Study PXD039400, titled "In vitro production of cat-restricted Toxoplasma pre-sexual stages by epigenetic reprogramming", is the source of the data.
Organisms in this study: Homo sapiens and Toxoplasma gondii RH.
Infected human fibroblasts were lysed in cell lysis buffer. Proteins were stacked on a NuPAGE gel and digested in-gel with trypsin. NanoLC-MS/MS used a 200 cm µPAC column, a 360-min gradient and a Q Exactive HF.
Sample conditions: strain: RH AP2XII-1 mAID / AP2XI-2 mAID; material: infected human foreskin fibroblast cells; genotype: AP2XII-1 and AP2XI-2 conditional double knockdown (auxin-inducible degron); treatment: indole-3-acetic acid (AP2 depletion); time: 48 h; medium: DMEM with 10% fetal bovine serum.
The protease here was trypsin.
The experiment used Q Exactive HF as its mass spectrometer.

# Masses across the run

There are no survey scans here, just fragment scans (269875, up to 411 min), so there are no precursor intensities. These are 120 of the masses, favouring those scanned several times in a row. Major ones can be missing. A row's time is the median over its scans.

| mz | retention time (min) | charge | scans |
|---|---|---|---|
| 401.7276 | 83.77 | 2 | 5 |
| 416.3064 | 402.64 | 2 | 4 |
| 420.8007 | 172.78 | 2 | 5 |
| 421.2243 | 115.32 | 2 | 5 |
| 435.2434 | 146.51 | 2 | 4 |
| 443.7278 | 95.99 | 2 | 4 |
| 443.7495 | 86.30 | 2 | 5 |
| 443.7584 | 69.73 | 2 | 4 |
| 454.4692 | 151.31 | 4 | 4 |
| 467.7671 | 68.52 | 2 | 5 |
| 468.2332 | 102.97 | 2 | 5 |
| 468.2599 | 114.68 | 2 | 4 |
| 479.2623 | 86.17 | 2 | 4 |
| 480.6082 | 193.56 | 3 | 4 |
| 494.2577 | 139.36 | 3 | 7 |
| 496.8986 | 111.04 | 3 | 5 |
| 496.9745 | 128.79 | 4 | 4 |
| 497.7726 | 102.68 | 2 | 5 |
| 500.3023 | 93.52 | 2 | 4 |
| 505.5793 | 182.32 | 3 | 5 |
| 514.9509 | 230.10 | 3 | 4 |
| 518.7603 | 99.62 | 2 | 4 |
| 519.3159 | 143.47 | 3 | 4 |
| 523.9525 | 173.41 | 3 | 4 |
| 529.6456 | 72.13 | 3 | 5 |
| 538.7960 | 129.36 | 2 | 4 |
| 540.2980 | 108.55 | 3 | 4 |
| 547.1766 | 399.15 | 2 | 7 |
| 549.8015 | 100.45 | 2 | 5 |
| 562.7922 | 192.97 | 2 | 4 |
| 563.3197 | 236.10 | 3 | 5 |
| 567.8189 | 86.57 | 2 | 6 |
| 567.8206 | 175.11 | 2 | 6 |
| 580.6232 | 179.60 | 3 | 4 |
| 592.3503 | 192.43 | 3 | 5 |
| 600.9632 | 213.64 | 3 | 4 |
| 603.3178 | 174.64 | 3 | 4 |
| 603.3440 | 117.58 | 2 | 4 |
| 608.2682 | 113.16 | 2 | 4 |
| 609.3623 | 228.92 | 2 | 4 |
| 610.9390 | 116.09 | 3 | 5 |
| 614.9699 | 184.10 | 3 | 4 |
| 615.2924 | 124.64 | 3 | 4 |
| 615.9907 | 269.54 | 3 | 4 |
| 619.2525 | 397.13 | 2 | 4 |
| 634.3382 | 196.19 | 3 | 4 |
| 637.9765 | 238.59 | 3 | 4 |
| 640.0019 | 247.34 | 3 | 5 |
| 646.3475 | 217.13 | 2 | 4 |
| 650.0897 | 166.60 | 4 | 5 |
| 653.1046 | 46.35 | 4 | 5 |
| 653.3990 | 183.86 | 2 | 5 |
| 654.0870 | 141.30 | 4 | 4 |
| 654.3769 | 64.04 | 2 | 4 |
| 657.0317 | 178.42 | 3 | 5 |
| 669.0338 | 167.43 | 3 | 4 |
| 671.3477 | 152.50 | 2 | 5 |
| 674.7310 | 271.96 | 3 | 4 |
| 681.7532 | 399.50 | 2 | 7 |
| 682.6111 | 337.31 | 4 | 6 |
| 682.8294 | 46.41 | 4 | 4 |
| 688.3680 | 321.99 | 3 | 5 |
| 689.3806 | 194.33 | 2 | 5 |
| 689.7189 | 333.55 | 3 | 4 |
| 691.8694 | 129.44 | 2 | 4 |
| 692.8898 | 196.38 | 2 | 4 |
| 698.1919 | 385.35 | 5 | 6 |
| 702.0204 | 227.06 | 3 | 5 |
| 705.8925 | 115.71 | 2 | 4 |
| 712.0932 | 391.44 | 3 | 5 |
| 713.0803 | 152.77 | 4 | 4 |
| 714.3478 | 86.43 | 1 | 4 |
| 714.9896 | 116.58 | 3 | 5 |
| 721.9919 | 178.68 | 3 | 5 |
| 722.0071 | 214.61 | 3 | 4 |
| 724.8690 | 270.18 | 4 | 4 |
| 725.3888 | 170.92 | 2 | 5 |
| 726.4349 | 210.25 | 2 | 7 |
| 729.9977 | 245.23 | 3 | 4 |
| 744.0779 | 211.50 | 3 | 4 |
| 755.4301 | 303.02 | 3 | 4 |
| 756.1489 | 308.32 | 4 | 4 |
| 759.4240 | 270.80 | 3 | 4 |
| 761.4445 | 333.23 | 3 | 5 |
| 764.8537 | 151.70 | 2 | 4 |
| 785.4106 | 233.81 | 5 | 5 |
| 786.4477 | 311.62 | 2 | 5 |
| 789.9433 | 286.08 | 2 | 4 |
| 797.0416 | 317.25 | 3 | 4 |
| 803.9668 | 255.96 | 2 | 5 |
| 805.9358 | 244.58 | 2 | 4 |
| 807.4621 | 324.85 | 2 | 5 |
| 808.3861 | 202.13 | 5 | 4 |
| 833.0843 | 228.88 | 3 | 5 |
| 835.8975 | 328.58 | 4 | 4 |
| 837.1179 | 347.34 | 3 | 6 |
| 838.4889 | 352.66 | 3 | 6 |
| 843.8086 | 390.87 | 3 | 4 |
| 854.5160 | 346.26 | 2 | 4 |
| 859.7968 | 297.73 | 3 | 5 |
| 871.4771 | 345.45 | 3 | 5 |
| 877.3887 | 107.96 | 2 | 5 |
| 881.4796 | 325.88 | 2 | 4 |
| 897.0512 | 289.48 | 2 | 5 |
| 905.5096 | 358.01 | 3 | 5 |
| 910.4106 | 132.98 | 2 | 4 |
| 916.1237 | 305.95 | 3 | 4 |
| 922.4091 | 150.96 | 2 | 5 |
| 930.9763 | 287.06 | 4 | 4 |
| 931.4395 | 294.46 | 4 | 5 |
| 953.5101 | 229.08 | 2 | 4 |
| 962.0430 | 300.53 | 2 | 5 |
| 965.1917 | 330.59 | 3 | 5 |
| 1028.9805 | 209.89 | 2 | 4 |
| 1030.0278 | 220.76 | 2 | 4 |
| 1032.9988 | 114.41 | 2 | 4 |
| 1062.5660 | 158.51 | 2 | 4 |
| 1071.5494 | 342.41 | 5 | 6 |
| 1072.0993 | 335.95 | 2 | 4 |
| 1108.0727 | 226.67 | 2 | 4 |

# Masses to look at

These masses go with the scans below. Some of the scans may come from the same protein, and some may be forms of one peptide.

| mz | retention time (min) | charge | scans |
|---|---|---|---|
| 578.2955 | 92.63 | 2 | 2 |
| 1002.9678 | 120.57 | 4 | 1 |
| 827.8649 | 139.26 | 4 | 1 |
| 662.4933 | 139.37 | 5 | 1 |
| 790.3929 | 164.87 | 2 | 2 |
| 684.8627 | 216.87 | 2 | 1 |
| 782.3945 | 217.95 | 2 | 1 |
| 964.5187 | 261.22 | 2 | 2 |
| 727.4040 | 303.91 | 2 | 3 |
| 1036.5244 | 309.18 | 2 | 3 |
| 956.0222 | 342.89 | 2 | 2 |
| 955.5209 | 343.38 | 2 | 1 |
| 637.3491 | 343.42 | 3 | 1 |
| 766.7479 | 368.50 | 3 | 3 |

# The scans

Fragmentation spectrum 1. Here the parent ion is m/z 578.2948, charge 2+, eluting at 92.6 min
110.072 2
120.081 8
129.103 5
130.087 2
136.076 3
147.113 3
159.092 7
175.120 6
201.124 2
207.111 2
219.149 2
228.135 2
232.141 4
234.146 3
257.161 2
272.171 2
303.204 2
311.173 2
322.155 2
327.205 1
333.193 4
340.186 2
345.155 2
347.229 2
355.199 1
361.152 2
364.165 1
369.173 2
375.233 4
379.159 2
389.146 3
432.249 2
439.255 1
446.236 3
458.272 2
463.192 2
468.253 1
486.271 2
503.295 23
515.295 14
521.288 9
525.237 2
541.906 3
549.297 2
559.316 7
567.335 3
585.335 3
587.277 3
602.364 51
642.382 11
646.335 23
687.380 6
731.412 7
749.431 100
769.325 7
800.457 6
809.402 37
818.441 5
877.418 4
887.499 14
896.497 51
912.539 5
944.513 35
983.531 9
Rank 1: DGSFFVQTVR
Assignment confidence: 99%
Next best: n/a
Source protein: DnaJ domain-containing protein (BN1205_023720, B6KJQ3, Toxoplasma gondii)
Annotated peaks:
110.072 2 n/a
120.081 8 imm F
129.103 5 n/a
130.087 2 n/a
136.076 3 n/a
147.113 3 n/a
159.092 7 n/a
175.120 6 y1
201.124 2 int(TV)
207.111 2 n/a
219.149 2 n/a
228.135 2 int(VQ)
232.141 4 n/a
234.146 3 n/a
257.161 2 y2-NH3
272.171 2 n/a
303.204 2 n/a
311.173 2 n/a
322.155 2 n/a
327.205 1 n/a
333.193 4 n/a
340.186 2 n/a
345.155 2 n/a
347.229 2 n/a
355.199 1 n/a
361.152 2 n/a
364.165 1 n/a
369.173 2 n/a
375.233 4 y3
379.159 2 n/a
389.146 3 b4-H2O
432.249 2 n/a
439.255 1 n/a
446.236 3 n/a
458.272 2 n/a
463.192 2 n/a
468.253 1 n/a
486.271 2 y4-NH3
503.295 23 y4
515.295 14 n/a
521.288 9 n/a
525.237 2 n/a
541.906 3 n/a
549.297 2 n/a
559.316 7 n/a
567.335 3 n/a
585.335 3 y5-NH3
587.277 3 n/a
602.364 51 y5
642.382 11 n/a
646.335 23 n/a
687.380 6 n/a
731.412 7 n/a
749.431 100 y6
769.325 7 n/a
800.457 6 n/a
809.402 37 n/a
818.441 5 n/a
877.418 4 n/a
887.499 14 n/a
896.497 51 y7
912.539 5 n/a
944.513 35 n/a
983.531 9 y8

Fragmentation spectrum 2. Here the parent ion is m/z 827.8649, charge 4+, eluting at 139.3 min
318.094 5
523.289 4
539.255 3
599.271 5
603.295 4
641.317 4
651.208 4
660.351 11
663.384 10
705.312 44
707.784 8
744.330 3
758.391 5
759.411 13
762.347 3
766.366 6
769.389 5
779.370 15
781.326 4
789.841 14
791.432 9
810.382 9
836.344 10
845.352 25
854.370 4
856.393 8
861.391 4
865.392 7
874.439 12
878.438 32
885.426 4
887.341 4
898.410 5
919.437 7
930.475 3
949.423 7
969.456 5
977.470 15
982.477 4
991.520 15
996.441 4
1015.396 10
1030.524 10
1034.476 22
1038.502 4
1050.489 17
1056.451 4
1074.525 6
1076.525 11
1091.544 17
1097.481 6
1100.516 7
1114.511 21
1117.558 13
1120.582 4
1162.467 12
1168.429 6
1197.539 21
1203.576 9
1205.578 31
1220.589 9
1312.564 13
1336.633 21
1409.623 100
Rank 1: SDDEETDEKHLDFQPLPDYC[Carbamidomethyl]DVHQFTK
Assignment confidence: 90%
Next best: n/a
Source protein: DnaJ domain-containing protein (BN1205_023720, B6KJQ3, Toxoplasma gondii)
Annotated peaks:
318.094 5 b3
523.289 4 y4
539.255 3 n/a
599.271 5 y9^2
603.295 4 n/a
641.317 4 n/a
651.208 4 int(PDYC[Carbamidomethyl]D)
660.351 11 y5
663.384 10 n/a
705.312 44 y11^2
707.784 8 b12^2
744.330 3 n/a
758.391 5 n/a
759.411 13 y6
762.347 3 n/a
766.366 6 n/a
769.389 5 n/a
779.370 15 n/a
781.326 4 b13^2
789.841 14 n/a
791.432 9 n/a
810.382 9 y13^2
836.344 10 b14-H2O^2
845.352 25 b14^2
854.370 4 n/a
856.393 8 n/a
861.391 4 n/a
865.392 7 y14-H2O^2
874.439 12 y7
878.438 32 n/a
885.426 4 n/a
887.341 4 n/a
898.410 5 n/a
919.437 7 n/a
930.475 3 n/a
949.423 7 n/a
969.456 5 n/a
977.470 15 n/a
982.477 4 n/a
991.520 15 n/a
996.441 4 y16-H2O^2
1015.396 10 n/a
1030.524 10 n/a
1034.476 22 y8
1038.502 4 n/a
1050.489 17 n/a
1056.451 4 b18^2
1074.525 6 n/a
1076.525 11 n/a
1091.544 17 n/a
1097.481 6 n/a
1100.516 7 n/a
1114.511 21 n/a
1117.558 13 n/a
1120.582 4 n/a
1162.467 12 n/a
1168.429 6 b10-H2O
1197.539 21 y9
1203.576 9 n/a
1205.578 31 n/a
1220.589 9 n/a
1312.564 13 y10
1336.633 21 n/a
1409.623 100 y11

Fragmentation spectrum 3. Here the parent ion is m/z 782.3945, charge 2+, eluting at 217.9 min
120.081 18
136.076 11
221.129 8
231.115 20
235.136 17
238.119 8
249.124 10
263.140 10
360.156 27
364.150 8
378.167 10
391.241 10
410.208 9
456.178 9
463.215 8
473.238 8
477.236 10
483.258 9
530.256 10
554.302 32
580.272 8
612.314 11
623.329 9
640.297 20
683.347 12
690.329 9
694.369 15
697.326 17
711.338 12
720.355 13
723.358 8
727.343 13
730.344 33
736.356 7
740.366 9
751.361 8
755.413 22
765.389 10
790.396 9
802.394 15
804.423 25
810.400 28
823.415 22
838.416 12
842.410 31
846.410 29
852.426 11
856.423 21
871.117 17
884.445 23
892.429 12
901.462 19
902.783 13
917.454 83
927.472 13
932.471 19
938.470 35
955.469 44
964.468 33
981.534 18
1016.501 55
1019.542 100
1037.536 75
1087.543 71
Rank 1: FTEVAVAYEYLMK
Assignment confidence: 99%
Next best: n/a
Source protein: DnaJ domain-containing protein (BN1205_023720, B6KJQ3, Toxoplasma gondii)
Annotated peaks:
120.081 18 imm F
136.076 11 imm Y
221.129 8 a2
231.115 20 b2-H2O
235.136 17 n/a
238.119 8 n/a
249.124 10 b2
263.140 10 n/a
360.156 27 b3-H2O
364.150 8 int(AYE)
378.167 10 b3
391.241 10 y3
410.208 9 n/a
456.178 9 int(YEY)
463.215 8 n/a
473.238 8 n/a
477.236 10 b4
483.258 9 n/a
530.256 10 b5-H2O
554.302 32 y4
580.272 8 n/a
612.314 11 n/a
623.329 9 n/a
640.297 20 n/a
683.347 12 y5
690.329 9 n/a
694.369 15 n/a
697.326 17 n/a
711.338 12 n/a
720.355 13 n/a
723.358 8 n/a
727.343 13 n/a
730.344 33 n/a
736.356 7 n/a
740.366 9 n/a
751.361 8 n/a
755.413 22 n/a
765.389 10 n/a
790.396 9 n/a
802.394 15 n/a
804.423 25 n/a
810.400 28 n/a
823.415 22 n/a
838.416 12 n/a
842.410 31 n/a
846.410 29 y6
852.426 11 n/a
856.423 21 n/a
871.117 17 n/a
884.445 23 n/a
892.429 12 n/a
901.462 19 n/a
902.783 13 n/a
917.454 83 y7
927.472 13 n/a
932.471 19 n/a
938.470 35 n/a
955.469 44 n/a
964.468 33 n/a
981.534 18 n/a
1016.501 55 y8
1019.542 100 n/a
1037.536 75 n/a
1087.543 71 y9

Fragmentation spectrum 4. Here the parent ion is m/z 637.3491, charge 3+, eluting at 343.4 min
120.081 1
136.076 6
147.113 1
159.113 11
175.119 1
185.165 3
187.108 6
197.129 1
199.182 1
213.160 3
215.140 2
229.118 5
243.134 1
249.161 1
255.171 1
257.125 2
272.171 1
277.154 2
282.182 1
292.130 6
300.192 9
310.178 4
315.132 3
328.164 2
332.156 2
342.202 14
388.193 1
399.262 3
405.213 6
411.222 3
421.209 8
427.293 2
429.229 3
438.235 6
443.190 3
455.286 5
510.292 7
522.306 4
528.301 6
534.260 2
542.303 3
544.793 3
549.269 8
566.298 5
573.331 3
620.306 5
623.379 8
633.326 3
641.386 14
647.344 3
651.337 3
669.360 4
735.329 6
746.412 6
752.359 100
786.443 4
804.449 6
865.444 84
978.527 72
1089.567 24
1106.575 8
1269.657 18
Rank 1: SVLVELYQLLDAQQYK
Assignment confidence: 99%
Next best: n/a
Source protein: DnaJ domain-containing protein (BN1205_023720, B6KJQ3, Toxoplasma gondii)
Annotated peaks:
120.081 1 n/a
136.076 6 imm Y
147.113 1 y1
159.113 11 a2
175.119 1 n/a
185.165 3 int(VL-CO)
187.108 6 b2
197.129 1 n/a
199.182 1 n/a
213.160 3 int(VL)
215.140 2 int(EL-CO)
229.118 5 int(VE)
243.134 1 int(EL)
249.161 1 int(LY-CO)
255.171 1 n/a
257.125 2 int(QQ)
272.171 1 n/a
277.154 2 int(LY)
282.182 1 b3-H2O
292.130 6 int(YQ)
300.192 9 b3
310.178 4 y2
315.132 3 int(DAQ)
328.164 2 int(AQQ)
332.156 2 n/a
342.202 14 int(LVE)
388.193 1 n/a
399.262 3 b4
405.213 6 int(LYQ)
411.222 3 n/a
421.209 8 y3-NH3
427.293 2 n/a
429.229 3 n/a
438.235 6 y3
443.190 3 int(DAQQ)
455.286 5 int(LVEL)
510.292 7 b5-H2O
522.306 4 n/a
528.301 6 b5
534.260 2 int(ELYQ)
542.303 3 n/a
544.793 3 y9-H2O^2
549.269 8 y4-NH3
566.298 5 y4
573.331 3 n/a
620.306 5 y5-NH3
623.379 8 b6-H2O
633.326 3 n/a
641.386 14 b6
647.344 3 n/a
651.337 3 n/a
669.360 4 n/a
735.329 6 y6-NH3
746.412 6 n/a
752.359 100 y6
786.443 4 b7-H2O
804.449 6 b7
865.444 84 y7
978.527 72 y8
1089.567 24 y9-NH3
1106.575 8 y9
1269.657 18 y10

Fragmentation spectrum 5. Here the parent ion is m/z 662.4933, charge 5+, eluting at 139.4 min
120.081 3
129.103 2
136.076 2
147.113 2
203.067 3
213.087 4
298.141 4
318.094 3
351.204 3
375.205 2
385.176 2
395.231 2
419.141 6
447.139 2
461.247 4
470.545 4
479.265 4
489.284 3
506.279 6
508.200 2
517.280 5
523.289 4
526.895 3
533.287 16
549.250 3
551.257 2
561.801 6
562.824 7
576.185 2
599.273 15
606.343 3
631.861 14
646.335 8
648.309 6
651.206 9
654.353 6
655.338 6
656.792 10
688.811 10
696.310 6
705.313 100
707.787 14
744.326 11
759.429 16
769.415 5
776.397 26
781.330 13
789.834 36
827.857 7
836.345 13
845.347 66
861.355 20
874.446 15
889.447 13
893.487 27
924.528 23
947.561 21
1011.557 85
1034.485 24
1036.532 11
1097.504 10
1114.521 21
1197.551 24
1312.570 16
Same neutral mass as scan 2, in a different charge state and at about the same time. Shared peaks include scan 2's b14^2, y4, y7, y8, y9, y9^2, y10 and y11^2.
Rank 1: SDDEETDEKHLDFQPLPDYC[Carbamidomethyl]DVHQFTK
Assignment confidence: 99%
Next best: n/a
Source protein: DnaJ domain-containing protein (BN1205_023720, B6KJQ3, Toxoplasma gondii)
Annotated peaks:
120.081 3 imm F
129.103 2 y1-H2O
136.076 2 imm Y
147.113 2 y1
203.067 3 b2
213.087 4 int(PD)
298.141 4 n/a
318.094 3 b3
351.204 3 n/a
375.205 2 n/a
385.176 2 n/a
395.231 2 y3
419.141 6 a4
447.139 2 b4
461.247 4 n/a
470.545 4 y11^3
479.265 4 n/a
489.284 3 n/a
506.279 6 n/a
508.200 2 n/a
517.280 5 n/a
523.289 4 y4
526.895 3 n/a
533.287 16 n/a
549.250 3 n/a
551.257 2 n/a
561.801 6 n/a
562.824 7 n/a
576.185 2 b5
599.273 15 y9^2
606.343 3 n/a
631.861 14 n/a
646.335 8 n/a
648.309 6 n/a
651.206 9 int(PDYC[Carbamidomethyl]D)
654.353 6 n/a
655.338 6 n/a
656.792 10 y10^2
688.811 10 n/a
696.310 6 y11-H2O^2
705.313 100 y11^2
707.787 14 b12^2
744.326 11 n/a
759.429 16 y6
769.415 5 n/a
776.397 26 n/a
781.330 13 b13^2
789.834 36 n/a
827.857 7 n/a
836.345 13 b14-H2O^2
845.347 66 b14^2
861.355 20 n/a
874.446 15 y7
889.447 13 n/a
893.487 27 n/a
924.528 23 n/a
947.561 21 n/a
1011.557 85 n/a
1034.485 24 y8
1036.532 11 n/a
1097.504 10 n/a
1114.521 21 n/a
1197.551 24 y9
1312.570 16 y10

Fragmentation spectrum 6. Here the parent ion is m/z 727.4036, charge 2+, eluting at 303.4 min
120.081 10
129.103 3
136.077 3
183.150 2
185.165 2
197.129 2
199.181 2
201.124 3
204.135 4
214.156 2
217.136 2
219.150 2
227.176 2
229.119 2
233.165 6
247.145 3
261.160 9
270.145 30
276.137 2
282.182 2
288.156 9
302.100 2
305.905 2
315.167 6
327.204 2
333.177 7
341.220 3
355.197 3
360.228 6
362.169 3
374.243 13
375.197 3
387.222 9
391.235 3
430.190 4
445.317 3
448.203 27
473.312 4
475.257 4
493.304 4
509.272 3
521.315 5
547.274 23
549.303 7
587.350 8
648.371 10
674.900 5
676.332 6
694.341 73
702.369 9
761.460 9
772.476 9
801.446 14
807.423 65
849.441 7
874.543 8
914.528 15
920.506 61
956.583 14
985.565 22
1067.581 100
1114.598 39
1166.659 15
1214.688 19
Rank 1: SSLVFLLFVDEGK
Assignment confidence: 99%
Next best: n/a
Source protein: DnaJ domain-containing protein (BN1205_023720, B6KJQ3, Toxoplasma gondii)
Annotated peaks:
120.081 10 imm F
129.103 3 y1-H2O
136.077 3 n/a
183.150 2 n/a
185.165 2 n/a
197.129 2 n/a
199.181 2 int(LL-CO)
201.124 3 int(SL)
204.135 4 y2
214.156 2 n/a
217.136 2 n/a
219.150 2 int(VF-CO)
227.176 2 int(LL)
229.119 2 n/a
233.165 6 int(FL-CO)
247.145 3 int(VF)
261.160 9 int(FL)
270.145 30 b3-H2O
276.137 2 n/a
282.182 2 n/a
288.156 9 b3
302.100 2 int(DEG)
305.905 2 n/a
315.167 6 y3-H2O
327.204 2 n/a
333.177 7 y3
341.220 3 n/a
355.197 3 n/a
360.228 6 int(LVF)
362.169 3 int(FVD)
374.243 13 int(FLL)
375.197 3 n/a
387.222 9 b4
391.235 3 n/a
430.190 4 y4-H2O
445.317 3 n/a
448.203 27 y4
473.312 4 int(LVFL)
475.257 4 int(LFVD)
493.304 4 n/a
509.272 3 n/a
521.315 5 int(FLLF)
547.274 23 y5
549.303 7 n/a
587.350 8 n/a
648.371 10 n/a
674.900 5 n/a
676.332 6 y6-H2O
694.341 73 y6
702.369 9 n/a
761.460 9 n/a
772.476 9 n/a
801.446 14 n/a
807.423 65 y7
849.441 7 n/a
874.543 8 n/a
914.528 15 n/a
920.506 61 y8
956.583 14 n/a
985.565 22 n/a
1067.581 100 y9
1114.598 39 n/a
1166.659 15 y10
1214.688 19 n/a

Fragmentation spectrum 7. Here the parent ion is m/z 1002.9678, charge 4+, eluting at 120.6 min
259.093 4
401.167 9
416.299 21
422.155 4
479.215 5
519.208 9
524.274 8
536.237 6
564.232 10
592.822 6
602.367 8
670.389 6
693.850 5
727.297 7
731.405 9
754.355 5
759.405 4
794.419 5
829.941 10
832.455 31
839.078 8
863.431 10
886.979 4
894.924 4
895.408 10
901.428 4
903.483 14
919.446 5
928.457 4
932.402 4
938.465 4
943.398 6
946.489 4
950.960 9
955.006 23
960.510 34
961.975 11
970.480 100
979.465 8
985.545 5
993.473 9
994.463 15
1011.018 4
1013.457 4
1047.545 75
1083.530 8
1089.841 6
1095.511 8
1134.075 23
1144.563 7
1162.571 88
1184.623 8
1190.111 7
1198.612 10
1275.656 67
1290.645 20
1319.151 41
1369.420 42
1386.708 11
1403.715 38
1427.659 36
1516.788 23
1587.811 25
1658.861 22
Rank 1: AAEEYYGQDEDTGGQQTEQHLAALQLDSGATEADIRK
Assignment confidence: 99%
Next best: n/a
Source protein: DnaJ domain-containing protein (BN1205_023720, B6KJQ3, Toxoplasma gondii)
Annotated peaks:
259.093 4 int(EE)
401.167 9 b4
416.299 21 y3
422.155 4 int(EEY)
479.215 5 n/a
519.208 9 n/a
524.274 8 y10^2
536.237 6 a5
564.232 10 b5
592.822 6 n/a
602.367 8 y5
670.389 6 n/a
693.850 5 y13-NH3^2
727.297 7 b6
731.405 9 y6
754.355 5 n/a
759.405 4 n/a
794.419 5 y15^2
829.941 10 y16^2
832.455 31 y7
839.078 8 n/a
863.431 10 n/a
886.979 4 n/a
894.924 4 n/a
895.408 10 n/a
901.428 4 n/a
903.483 14 y8
919.446 5 n/a
928.457 4 n/a
932.402 4 n/a
938.465 4 n/a
943.398 6 n/a
946.489 4 y18-NH3^2
950.960 9 n/a
955.006 23 y18^2
960.510 34 y9
961.975 11 n/a
970.480 100 n/a
979.465 8 n/a
985.545 5 n/a
993.473 9 n/a
994.463 15 n/a
1011.018 4 n/a
1013.457 4 n/a
1047.545 75 y10
1083.530 8 n/a
1089.841 6 n/a
1095.511 8 n/a
1134.075 23 y21^2
1144.563 7 y11-H2O
1162.571 88 y11
1184.623 8 n/a
1190.111 7 n/a
1198.612 10 n/a
1275.656 67 y12
1290.645 20 y24^2
1319.151 41 y25^2
1369.420 42 n/a
1386.708 11 y13-NH3
1403.715 38 y13
1427.659 36 n/a
1516.788 23 y14
1587.811 25 y15
1658.861 22 y16

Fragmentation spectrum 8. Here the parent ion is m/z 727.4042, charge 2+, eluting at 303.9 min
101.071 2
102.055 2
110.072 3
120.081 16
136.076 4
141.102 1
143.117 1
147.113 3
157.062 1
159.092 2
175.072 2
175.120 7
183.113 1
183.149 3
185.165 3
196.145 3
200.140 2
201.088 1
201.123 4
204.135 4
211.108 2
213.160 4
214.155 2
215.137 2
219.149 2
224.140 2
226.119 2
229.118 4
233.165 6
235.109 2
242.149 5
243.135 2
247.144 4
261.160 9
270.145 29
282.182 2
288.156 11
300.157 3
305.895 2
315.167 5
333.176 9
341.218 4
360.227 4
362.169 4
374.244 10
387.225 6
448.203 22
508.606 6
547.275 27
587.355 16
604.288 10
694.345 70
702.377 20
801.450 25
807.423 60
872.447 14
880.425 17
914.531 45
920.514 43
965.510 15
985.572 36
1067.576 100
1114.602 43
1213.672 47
The same precursor as scan 6. The peaks in common include that scan's y2, y3, y4, y5, y6, y7, y8 and y9.
Rank 1: SSLVFLLFVDEGK
Assignment confidence: 99%
Next best: n/a
Source protein: DnaJ domain-containing protein (BN1205_023720, B6KJQ3, Toxoplasma gondii)
Annotated peaks:
101.071 2 n/a
102.055 2 imm E
110.072 3 n/a
120.081 16 imm F
136.076 4 n/a
141.102 1 n/a
143.117 1 n/a
147.113 3 y1
157.062 1 b2-H2O
159.092 2 n/a
175.072 2 b2
175.120 7 n/a
183.113 1 int(SL-H2O)
183.149 3 n/a
185.165 3 int(LV-CO)
196.145 3 n/a
200.140 2 n/a
201.088 1 n/a
201.123 4 int(SL)
204.135 4 y2
211.108 2 n/a
213.160 4 int(LV)
214.155 2 n/a
215.137 2 n/a
219.149 2 int(VF-CO)
224.140 2 n/a
226.119 2 n/a
229.118 4 n/a
233.165 6 int(FL-CO)
235.109 2 n/a
242.149 5 n/a
243.135 2 n/a
247.144 4 int(VF)
261.160 9 int(FL)
270.145 29 b3-H2O
282.182 2 n/a
288.156 11 b3
300.157 3 n/a
305.895 2 n/a
315.167 5 y3-H2O
333.176 9 y3
341.218 4 n/a
360.227 4 int(LVF)
362.169 4 int(FVD)
374.244 10 int(FLL)
387.225 6 b4
448.203 22 y4
508.606 6 n/a
547.275 27 y5
587.355 16 n/a
604.288 10 n/a
694.345 70 y6
702.377 20 n/a
801.450 25 n/a
807.423 60 y7
872.447 14 n/a
880.425 17 n/a
914.531 45 n/a
920.514 43 y8
965.510 15 n/a
985.572 36 n/a
1067.576 100 y9
1114.602 43 n/a
1213.672 47 n/a

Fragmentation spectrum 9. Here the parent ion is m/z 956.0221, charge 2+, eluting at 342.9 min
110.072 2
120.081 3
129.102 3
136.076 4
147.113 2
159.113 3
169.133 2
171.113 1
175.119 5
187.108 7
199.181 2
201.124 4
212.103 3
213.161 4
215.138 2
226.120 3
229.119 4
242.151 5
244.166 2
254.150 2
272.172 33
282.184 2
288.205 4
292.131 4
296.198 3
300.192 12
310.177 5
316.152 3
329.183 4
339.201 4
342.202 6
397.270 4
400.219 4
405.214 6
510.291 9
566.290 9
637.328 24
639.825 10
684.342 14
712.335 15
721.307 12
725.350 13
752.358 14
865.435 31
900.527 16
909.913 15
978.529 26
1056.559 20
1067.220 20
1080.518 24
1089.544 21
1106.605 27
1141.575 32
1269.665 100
Rank 1: SVLVELYQLLDAQQYK at M+1
Assignment confidence: 99%
Next best: n/a
Source protein: DnaJ domain-containing protein (BN1205_023720, B6KJQ3, Toxoplasma gondii)
Annotated peaks:
110.072 2 n/a
120.081 3 n/a
129.102 3 y1-H2O
136.076 4 imm Y
147.113 2 y1
159.113 3 a2
169.133 2 n/a
171.113 1 n/a
175.119 5 n/a
187.108 7 b2
199.181 2 n/a
201.124 4 int(VE-CO)
212.103 3 n/a
213.161 4 int(VL)
215.138 2 n/a
226.120 3 n/a
229.119 4 int(VE)
242.151 5 int(QL)
244.166 2 n/a
254.150 2 n/a
272.172 33 n/a
282.184 2 b3-H2O
288.205 4 n/a
292.131 4 int(YQ)
296.198 3 n/a
300.192 12 b3
310.177 5 y2
316.152 3 n/a
329.183 4 n/a
339.201 4 n/a
342.202 6 int(LVE)
397.270 4 n/a
400.219 4 n/a
405.214 6 int(LYQ)
510.291 9 b5-H2O
566.290 9 y4
637.328 24 y5
639.825 10 n/a
684.342 14 n/a
712.335 15 n/a
721.307 12 n/a
725.350 13 n/a
752.358 14 y6
865.435 31 y7
900.527 16 n/a
909.913 15 n/a
978.529 26 y8
1056.559 20 n/a
1067.220 20 n/a
1080.518 24 n/a
1089.544 21 y9-NH3
1106.605 27 n/a
1141.575 32 n/a
1269.665 100 y10

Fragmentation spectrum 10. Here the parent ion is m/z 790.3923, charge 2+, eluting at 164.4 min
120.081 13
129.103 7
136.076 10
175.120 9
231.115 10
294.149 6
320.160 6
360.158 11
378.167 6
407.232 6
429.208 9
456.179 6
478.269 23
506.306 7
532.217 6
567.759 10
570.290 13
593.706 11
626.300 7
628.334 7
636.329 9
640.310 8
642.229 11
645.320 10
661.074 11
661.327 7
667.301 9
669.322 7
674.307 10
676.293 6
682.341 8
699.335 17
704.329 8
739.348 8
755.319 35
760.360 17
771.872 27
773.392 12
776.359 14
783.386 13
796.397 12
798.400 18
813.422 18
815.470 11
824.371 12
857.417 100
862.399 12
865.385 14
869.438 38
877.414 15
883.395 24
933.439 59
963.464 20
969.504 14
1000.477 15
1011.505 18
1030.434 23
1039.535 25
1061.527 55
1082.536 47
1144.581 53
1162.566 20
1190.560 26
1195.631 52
Against scan 3, this peptide measures about 16.00 Da heavier. The peaks in common include that scan's b3. Moved by the same mass: scan 3's y3 to 407.232, y4 to 570.290, y5 to 699.335, y6 to 862.399, y7 to 933.439.
Rank 1: FTEVAVAYEYLM[Oxidation]K
Assignment confidence: 90%
Next best: n/a
Source protein: DnaJ domain-containing protein (BN1205_023720, B6KJQ3, Toxoplasma gondii)
Annotated peaks:
120.081 13 imm F
129.103 7 y1-H2O
136.076 10 imm Y
175.120 9 n/a
231.115 10 b2-H2O
294.149 6 y2
320.160 6 n/a
360.158 11 b3-H2O
378.167 6 b3
407.232 6 y3
429.208 9 n/a
456.179 6 n/a
478.269 23 n/a
506.306 7 n/a
532.217 6 n/a
567.759 10 n/a
570.290 13 y4
593.706 11 n/a
626.300 7 n/a
628.334 7 n/a
636.329 9 n/a
640.310 8 n/a
642.229 11 n/a
645.320 10 n/a
661.074 11 n/a
661.327 7 n/a
667.301 9 n/a
669.322 7 n/a
674.307 10 n/a
676.293 6 n/a
682.341 8 n/a
699.335 17 y5
704.329 8 n/a
739.348 8 n/a
755.319 35 n/a
760.360 17 n/a
771.872 27 n/a
773.392 12 n/a
776.359 14 n/a
783.386 13 n/a
796.397 12 n/a
798.400 18 y6-CH4SO
813.422 18 n/a
815.470 11 n/a
824.371 12 n/a
857.417 100 n/a
862.399 12 y6
865.385 14 n/a
869.438 38 y7-CH4SO
877.414 15 n/a
883.395 24 n/a
933.439 59 y7
963.464 20 n/a
969.504 14 n/a
1000.477 15 n/a
1011.505 18 n/a
1030.434 23 n/a
1039.535 25 n/a
1061.527 55 n/a
1082.536 47 n/a
1144.581 53 n/a
1162.566 20 n/a
1190.560 26 n/a
1195.631 52 n/a

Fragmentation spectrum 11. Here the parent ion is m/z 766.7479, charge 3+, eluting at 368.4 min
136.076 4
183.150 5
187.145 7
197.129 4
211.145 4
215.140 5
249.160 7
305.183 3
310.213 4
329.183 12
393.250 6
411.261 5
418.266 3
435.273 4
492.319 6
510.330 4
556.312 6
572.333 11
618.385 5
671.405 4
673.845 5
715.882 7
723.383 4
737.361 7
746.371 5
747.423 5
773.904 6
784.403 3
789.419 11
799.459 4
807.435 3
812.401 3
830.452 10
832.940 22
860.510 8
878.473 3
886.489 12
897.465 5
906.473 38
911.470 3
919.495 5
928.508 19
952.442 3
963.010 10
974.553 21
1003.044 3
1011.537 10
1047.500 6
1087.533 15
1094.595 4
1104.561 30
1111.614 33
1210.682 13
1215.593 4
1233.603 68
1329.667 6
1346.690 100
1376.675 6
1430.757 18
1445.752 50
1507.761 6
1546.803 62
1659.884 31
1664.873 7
Rank 1: YLPLFSFGYVHNLESLLASK
Assignment confidence: 99%
Next best: n/a
Source protein: DnaJ domain-containing protein (BN1205_023720, B6KJQ3, Toxoplasma gondii)
Annotated peaks:
136.076 4 imm Y
183.150 5 n/a
187.145 7 n/a
197.129 4 n/a
211.145 4 n/a
215.140 5 n/a
249.160 7 a2
305.183 3 y3
310.213 4 n/a
329.183 12 n/a
393.250 6 n/a
411.261 5 n/a
418.266 3 y4
435.273 4 n/a
492.319 6 n/a
510.330 4 n/a
556.312 6 y10^2
572.333 11 n/a
618.385 5 y6
671.405 4 n/a
673.845 5 n/a
715.882 7 y13^2
723.383 4 n/a
737.361 7 n/a
746.371 5 n/a
747.423 5 y7
773.904 6 n/a
784.403 3 n/a
789.419 11 y14^2
799.459 4 n/a
807.435 3 n/a
812.401 3 n/a
830.452 10 n/a
832.940 22 y15^2
860.510 8 y8
878.473 3 n/a
886.489 12 n/a
897.465 5 y16-H2O^2
906.473 38 y16^2
911.470 3 n/a
919.495 5 n/a
928.508 19 n/a
952.442 3 n/a
963.010 10 y17^2
974.553 21 y9
1003.044 3 y18-NH3^2
1011.537 10 y18^2
1047.500 6 n/a
1087.533 15 n/a
1094.595 4 y10-NH3
1104.561 30 n/a
1111.614 33 y10
1210.682 13 y11
1215.593 4 n/a
1233.603 68 n/a
1329.667 6 n/a
1346.690 100 n/a
1376.675 6 n/a
1430.757 18 y13
1445.752 50 n/a
1507.761 6 n/a
1546.803 62 n/a
1659.884 31 n/a
1664.873 7 y15

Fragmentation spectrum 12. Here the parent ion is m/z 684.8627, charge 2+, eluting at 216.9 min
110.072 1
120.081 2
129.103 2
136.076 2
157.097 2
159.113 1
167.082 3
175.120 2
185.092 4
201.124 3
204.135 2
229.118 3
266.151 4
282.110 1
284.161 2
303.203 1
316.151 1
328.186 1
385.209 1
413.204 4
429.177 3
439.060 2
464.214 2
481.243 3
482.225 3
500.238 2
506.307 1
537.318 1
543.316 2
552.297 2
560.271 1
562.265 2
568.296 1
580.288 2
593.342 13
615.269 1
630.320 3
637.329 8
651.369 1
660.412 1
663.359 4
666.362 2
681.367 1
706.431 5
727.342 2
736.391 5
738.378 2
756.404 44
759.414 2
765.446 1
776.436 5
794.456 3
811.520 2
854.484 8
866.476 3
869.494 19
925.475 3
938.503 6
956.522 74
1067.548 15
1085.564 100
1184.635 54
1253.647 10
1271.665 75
Rank 1: PSVESIYSFIAR
Assignment confidence: 99%
Next best: n/a
Source protein: DnaJ domain-containing protein (BN1205_023720, B6KJQ3, Toxoplasma gondii)
Annotated peaks:
110.072 1 n/a
120.081 2 imm F
129.103 2 n/a
136.076 2 imm Y
157.097 2 a2
159.113 1 n/a
167.082 3 b2-H2O
175.120 2 y1
185.092 4 b2
201.124 3 int(SI)
204.135 2 n/a
229.118 3 int(VE)
266.151 4 b3-H2O
282.110 1 n/a
284.161 2 b3
303.203 1 n/a
316.151 1 int(SVE)
328.186 1 n/a
385.209 1 a4
413.204 4 b4
429.177 3 n/a
439.060 2 n/a
464.214 2 n/a
481.243 3 n/a
482.225 3 b5-H2O
500.238 2 b5
506.307 1 y4
537.318 1 n/a
543.316 2 n/a
552.297 2 n/a
560.271 1 n/a
562.265 2 n/a
568.296 1 n/a
580.288 2 n/a
593.342 13 y5
615.269 1 n/a
630.320 3 n/a
637.329 8 n/a
651.369 1 n/a
660.412 1 n/a
663.359 4 n/a
666.362 2 n/a
681.367 1 n/a
706.431 5 n/a
727.342 2 n/a
736.391 5 n/a
738.378 2 n/a
756.404 44 y6
759.414 2 n/a
765.446 1 n/a
776.436 5 n/a
794.456 3 n/a
811.520 2 n/a
854.484 8 n/a
866.476 3 n/a
869.494 19 y7
925.475 3 n/a
938.503 6 y8-H2O
956.522 74 y8
1067.548 15 y9-H2O
1085.564 100 y9
1184.635 54 y10
1253.647 10 y11-H2O
1271.665 75 y11

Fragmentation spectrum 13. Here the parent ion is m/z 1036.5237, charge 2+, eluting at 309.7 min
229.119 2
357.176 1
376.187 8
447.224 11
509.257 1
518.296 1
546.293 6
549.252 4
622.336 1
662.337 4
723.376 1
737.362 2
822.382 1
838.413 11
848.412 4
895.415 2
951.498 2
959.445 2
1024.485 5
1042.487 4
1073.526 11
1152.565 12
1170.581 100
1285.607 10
Rank 1: DLFAVLQDPPQWLTDGEK
Assignment confidence: 99%
Next best: n/a
Source protein: DnaJ domain-containing protein (BN1205_023720, B6KJQ3, Toxoplasma gondii)
Annotated peaks:
229.119 2 b2
357.176 1 int(LQD)
376.187 8 b3
447.224 11 b4
509.257 1 n/a
518.296 1 a5
546.293 6 b5
549.252 4 y5
622.336 1 int(PPQWL)
662.337 4 y6
723.376 1 n/a
737.362 2 n/a
822.382 1 n/a
838.413 11 n/a
848.412 4 y7
895.415 2 n/a
951.498 2 n/a
959.445 2 y8-NH3
1024.485 5 n/a
1042.487 4 n/a
1073.526 11 y9
1152.565 12 y10-H2O
1170.581 100 y10
1285.607 10 y11

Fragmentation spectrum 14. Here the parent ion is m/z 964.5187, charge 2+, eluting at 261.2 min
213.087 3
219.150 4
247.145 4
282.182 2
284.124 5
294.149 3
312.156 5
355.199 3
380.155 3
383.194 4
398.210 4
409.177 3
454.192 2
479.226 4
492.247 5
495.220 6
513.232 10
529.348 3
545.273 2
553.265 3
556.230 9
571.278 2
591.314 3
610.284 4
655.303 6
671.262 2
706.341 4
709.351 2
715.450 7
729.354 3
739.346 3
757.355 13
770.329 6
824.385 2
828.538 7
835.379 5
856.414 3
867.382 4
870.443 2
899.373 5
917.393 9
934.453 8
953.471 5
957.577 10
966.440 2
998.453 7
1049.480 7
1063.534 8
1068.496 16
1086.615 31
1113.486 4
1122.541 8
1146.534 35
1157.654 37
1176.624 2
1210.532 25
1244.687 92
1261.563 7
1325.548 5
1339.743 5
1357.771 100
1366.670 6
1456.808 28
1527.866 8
Rank 1: TSPDAVLSAEEISVLLQR
Assignment confidence: 99%
Next best: n/a
Source protein: DnaJ domain-containing protein (BN1205_023720, B6KJQ3, Toxoplasma gondii)
Annotated peaks:
213.087 3 int(PD)
219.150 4 n/a
247.145 4 n/a
282.182 2 n/a
284.124 5 int(PDA)
294.149 3 n/a
312.156 5 n/a
355.199 3 n/a
380.155 3 n/a
383.194 4 int(PDAV)
398.210 4 n/a
409.177 3 n/a
454.192 2 b5-H2O
479.226 4 n/a
492.247 5 n/a
495.220 6 n/a
513.232 10 n/a
529.348 3 y4
545.273 2 n/a
553.265 3 b6-H2O
556.230 9 n/a
571.278 2 b6
591.314 3 n/a
610.284 4 n/a
655.303 6 n/a
671.262 2 n/a
706.341 4 n/a
709.351 2 n/a
715.450 7 y6
729.354 3 n/a
739.346 3 n/a
757.355 13 n/a
770.329 6 n/a
824.385 2 n/a
828.538 7 y7
835.379 5 n/a
856.414 3 n/a
867.382 4 n/a
870.443 2 n/a
899.373 5 n/a
917.393 9 n/a
934.453 8 n/a
953.471 5 b10-H2O
957.577 10 y8
966.440 2 n/a
998.453 7 n/a
1049.480 7 n/a
1063.534 8 n/a
1068.496 16 n/a
1086.615 31 y9
1113.486 4 n/a
1122.541 8 n/a
1146.534 35 n/a
1157.654 37 y10
1176.624 2 n/a
1210.532 25 n/a
1244.687 92 y11
1261.563 7 n/a
1325.548 5 n/a
1339.743 5 y12-H2O
1357.771 100 y12
1366.670 6 n/a
1456.808 28 n/a
1527.866 8 y14
Likely also present: VFYSLPDGKDPFPVDPDVEDVFDM[Oxidation]K/3 at m/z 963.12, with 247.145 [b2], 294.149 [y2], 409.177 [y3], 998.453 [y8], 1113.486 [y9], 1122.541 [b10], 1210.532 [y10], 1366.670 [b12]

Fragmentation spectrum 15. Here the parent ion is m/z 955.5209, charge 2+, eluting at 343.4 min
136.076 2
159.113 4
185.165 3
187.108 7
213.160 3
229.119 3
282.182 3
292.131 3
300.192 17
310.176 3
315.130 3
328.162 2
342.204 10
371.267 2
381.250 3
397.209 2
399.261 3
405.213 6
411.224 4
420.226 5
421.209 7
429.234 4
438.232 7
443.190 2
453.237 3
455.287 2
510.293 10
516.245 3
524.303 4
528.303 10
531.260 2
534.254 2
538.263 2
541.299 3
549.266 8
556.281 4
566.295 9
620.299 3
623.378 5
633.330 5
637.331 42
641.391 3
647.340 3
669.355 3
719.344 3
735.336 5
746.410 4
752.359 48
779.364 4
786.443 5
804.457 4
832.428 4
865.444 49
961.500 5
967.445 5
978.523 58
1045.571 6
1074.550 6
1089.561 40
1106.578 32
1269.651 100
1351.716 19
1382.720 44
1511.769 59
The same neutral mass as scan 4, in a different charge state and at about the same time. The peaks in common include scan 4's y2, y3, y4, y6, y7, y8, y9 and y10.
Rank 1: SVLVELYQLLDAQQYK
Assignment confidence: 99%
Next best: n/a
Source protein: DnaJ domain-containing protein (BN1205_023720, B6KJQ3, Toxoplasma gondii)
Annotated peaks:
136.076 2 imm Y
159.113 4 a2
185.165 3 int(VL-CO)
187.108 7 b2
213.160 3 int(VL)
229.119 3 int(VE)
282.182 3 b3-H2O
292.131 3 int(YQ)
300.192 17 b3
310.176 3 y2
315.130 3 int(DAQ)
328.162 2 int(AQQ)
342.204 10 int(LVE)
371.267 2 a4
381.250 3 b4-H2O
397.209 2 n/a
399.261 3 b4
405.213 6 int(LYQ)
411.224 4 n/a
420.226 5 y3-H2O
421.209 7 y3-NH3
429.234 4 n/a
438.232 7 y3
443.190 2 int(DAQQ)
453.237 3 n/a
455.287 2 int(LVEL)
510.293 10 b5-H2O
516.245 3 n/a
524.303 4 n/a
528.303 10 b5
531.260 2 n/a
534.254 2 int(ELYQ)
538.263 2 n/a
541.299 3 n/a
549.266 8 y4-NH3
556.281 4 n/a
566.295 9 y4
620.299 3 y5-NH3
623.378 5 b6-H2O
633.330 5 n/a
637.331 42 y5
641.391 3 b6
647.340 3 n/a
669.355 3 n/a
719.344 3 n/a
735.336 5 y6-NH3
746.410 4 n/a
752.359 48 y6
779.364 4 n/a
786.443 5 b7-H2O
804.457 4 b7
832.428 4 n/a
865.444 49 y7
961.500 5 y8-NH3
967.445 5 n/a
978.523 58 y8
1045.571 6 n/a
1074.550 6 n/a
1089.561 40 y9-NH3
1106.578 32 y9
1269.651 100 y10
1351.716 19 n/a
1382.720 44 n/a
1511.769 59 y12

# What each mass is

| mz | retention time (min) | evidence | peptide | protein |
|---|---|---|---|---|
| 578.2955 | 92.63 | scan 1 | DGSFFVQTVR | DnaJ domain-containing protein (B6KJQ3) |
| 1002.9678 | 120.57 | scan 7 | AAEEYYGQDEDTGGQQTEQHLAALQLDSGATEADIRK | DnaJ domain-containing protein (B6KJQ3) |
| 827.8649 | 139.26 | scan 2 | SDDEETDEKHLDFQPLPDYC[Carbamidomethyl]DVHQFTK | DnaJ domain-containing protein (B6KJQ3) |
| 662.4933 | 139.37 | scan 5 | SDDEETDEKHLDFQPLPDYC[Carbamidomethyl]DVHQFTK | DnaJ domain-containing protein (B6KJQ3) |
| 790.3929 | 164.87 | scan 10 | FTEVAVAYEYLM[Oxidation]K | DnaJ domain-containing protein (B6KJQ3) |
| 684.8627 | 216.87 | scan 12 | PSVESIYSFIAR | DnaJ domain-containing protein (B6KJQ3) |
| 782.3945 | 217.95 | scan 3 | FTEVAVAYEYLMK | DnaJ domain-containing protein (B6KJQ3) |
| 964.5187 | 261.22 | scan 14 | TSPDAVLSAEEISVLLQR | DnaJ domain-containing protein (B6KJQ3) |
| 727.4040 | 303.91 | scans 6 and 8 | SSLVFLLFVDEGK | DnaJ domain-containing protein (B6KJQ3) |
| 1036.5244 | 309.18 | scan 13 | DLFAVLQDPPQWLTDGEK | DnaJ domain-containing protein (B6KJQ3) |
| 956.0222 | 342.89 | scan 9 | SVLVELYQLLDAQQYK at M+1 | DnaJ domain-containing protein (B6KJQ3) |
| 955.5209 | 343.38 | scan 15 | SVLVELYQLLDAQQYK | DnaJ domain-containing protein (B6KJQ3) |
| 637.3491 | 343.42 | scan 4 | SVLVELYQLLDAQQYK | DnaJ domain-containing protein (B6KJQ3) |
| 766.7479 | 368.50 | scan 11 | YLPLFSFGYVHNLESLLASK | DnaJ domain-containing protein (B6KJQ3) |

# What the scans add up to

- Scans 1, 2, 3, 4, 5, 6, 7, 8, 9, 10, 11, 12, 13, 14 and 15: 10 peptides of DnaJ domain-containing protein (BN1205_023720, B6KJQ3, Toxoplasma gondii). These scans cover residues 184-220, 244-256, 384-395, 454-473, 478-495, 514-526, 603-620, 668-677 and 750-792 of its 869 residues.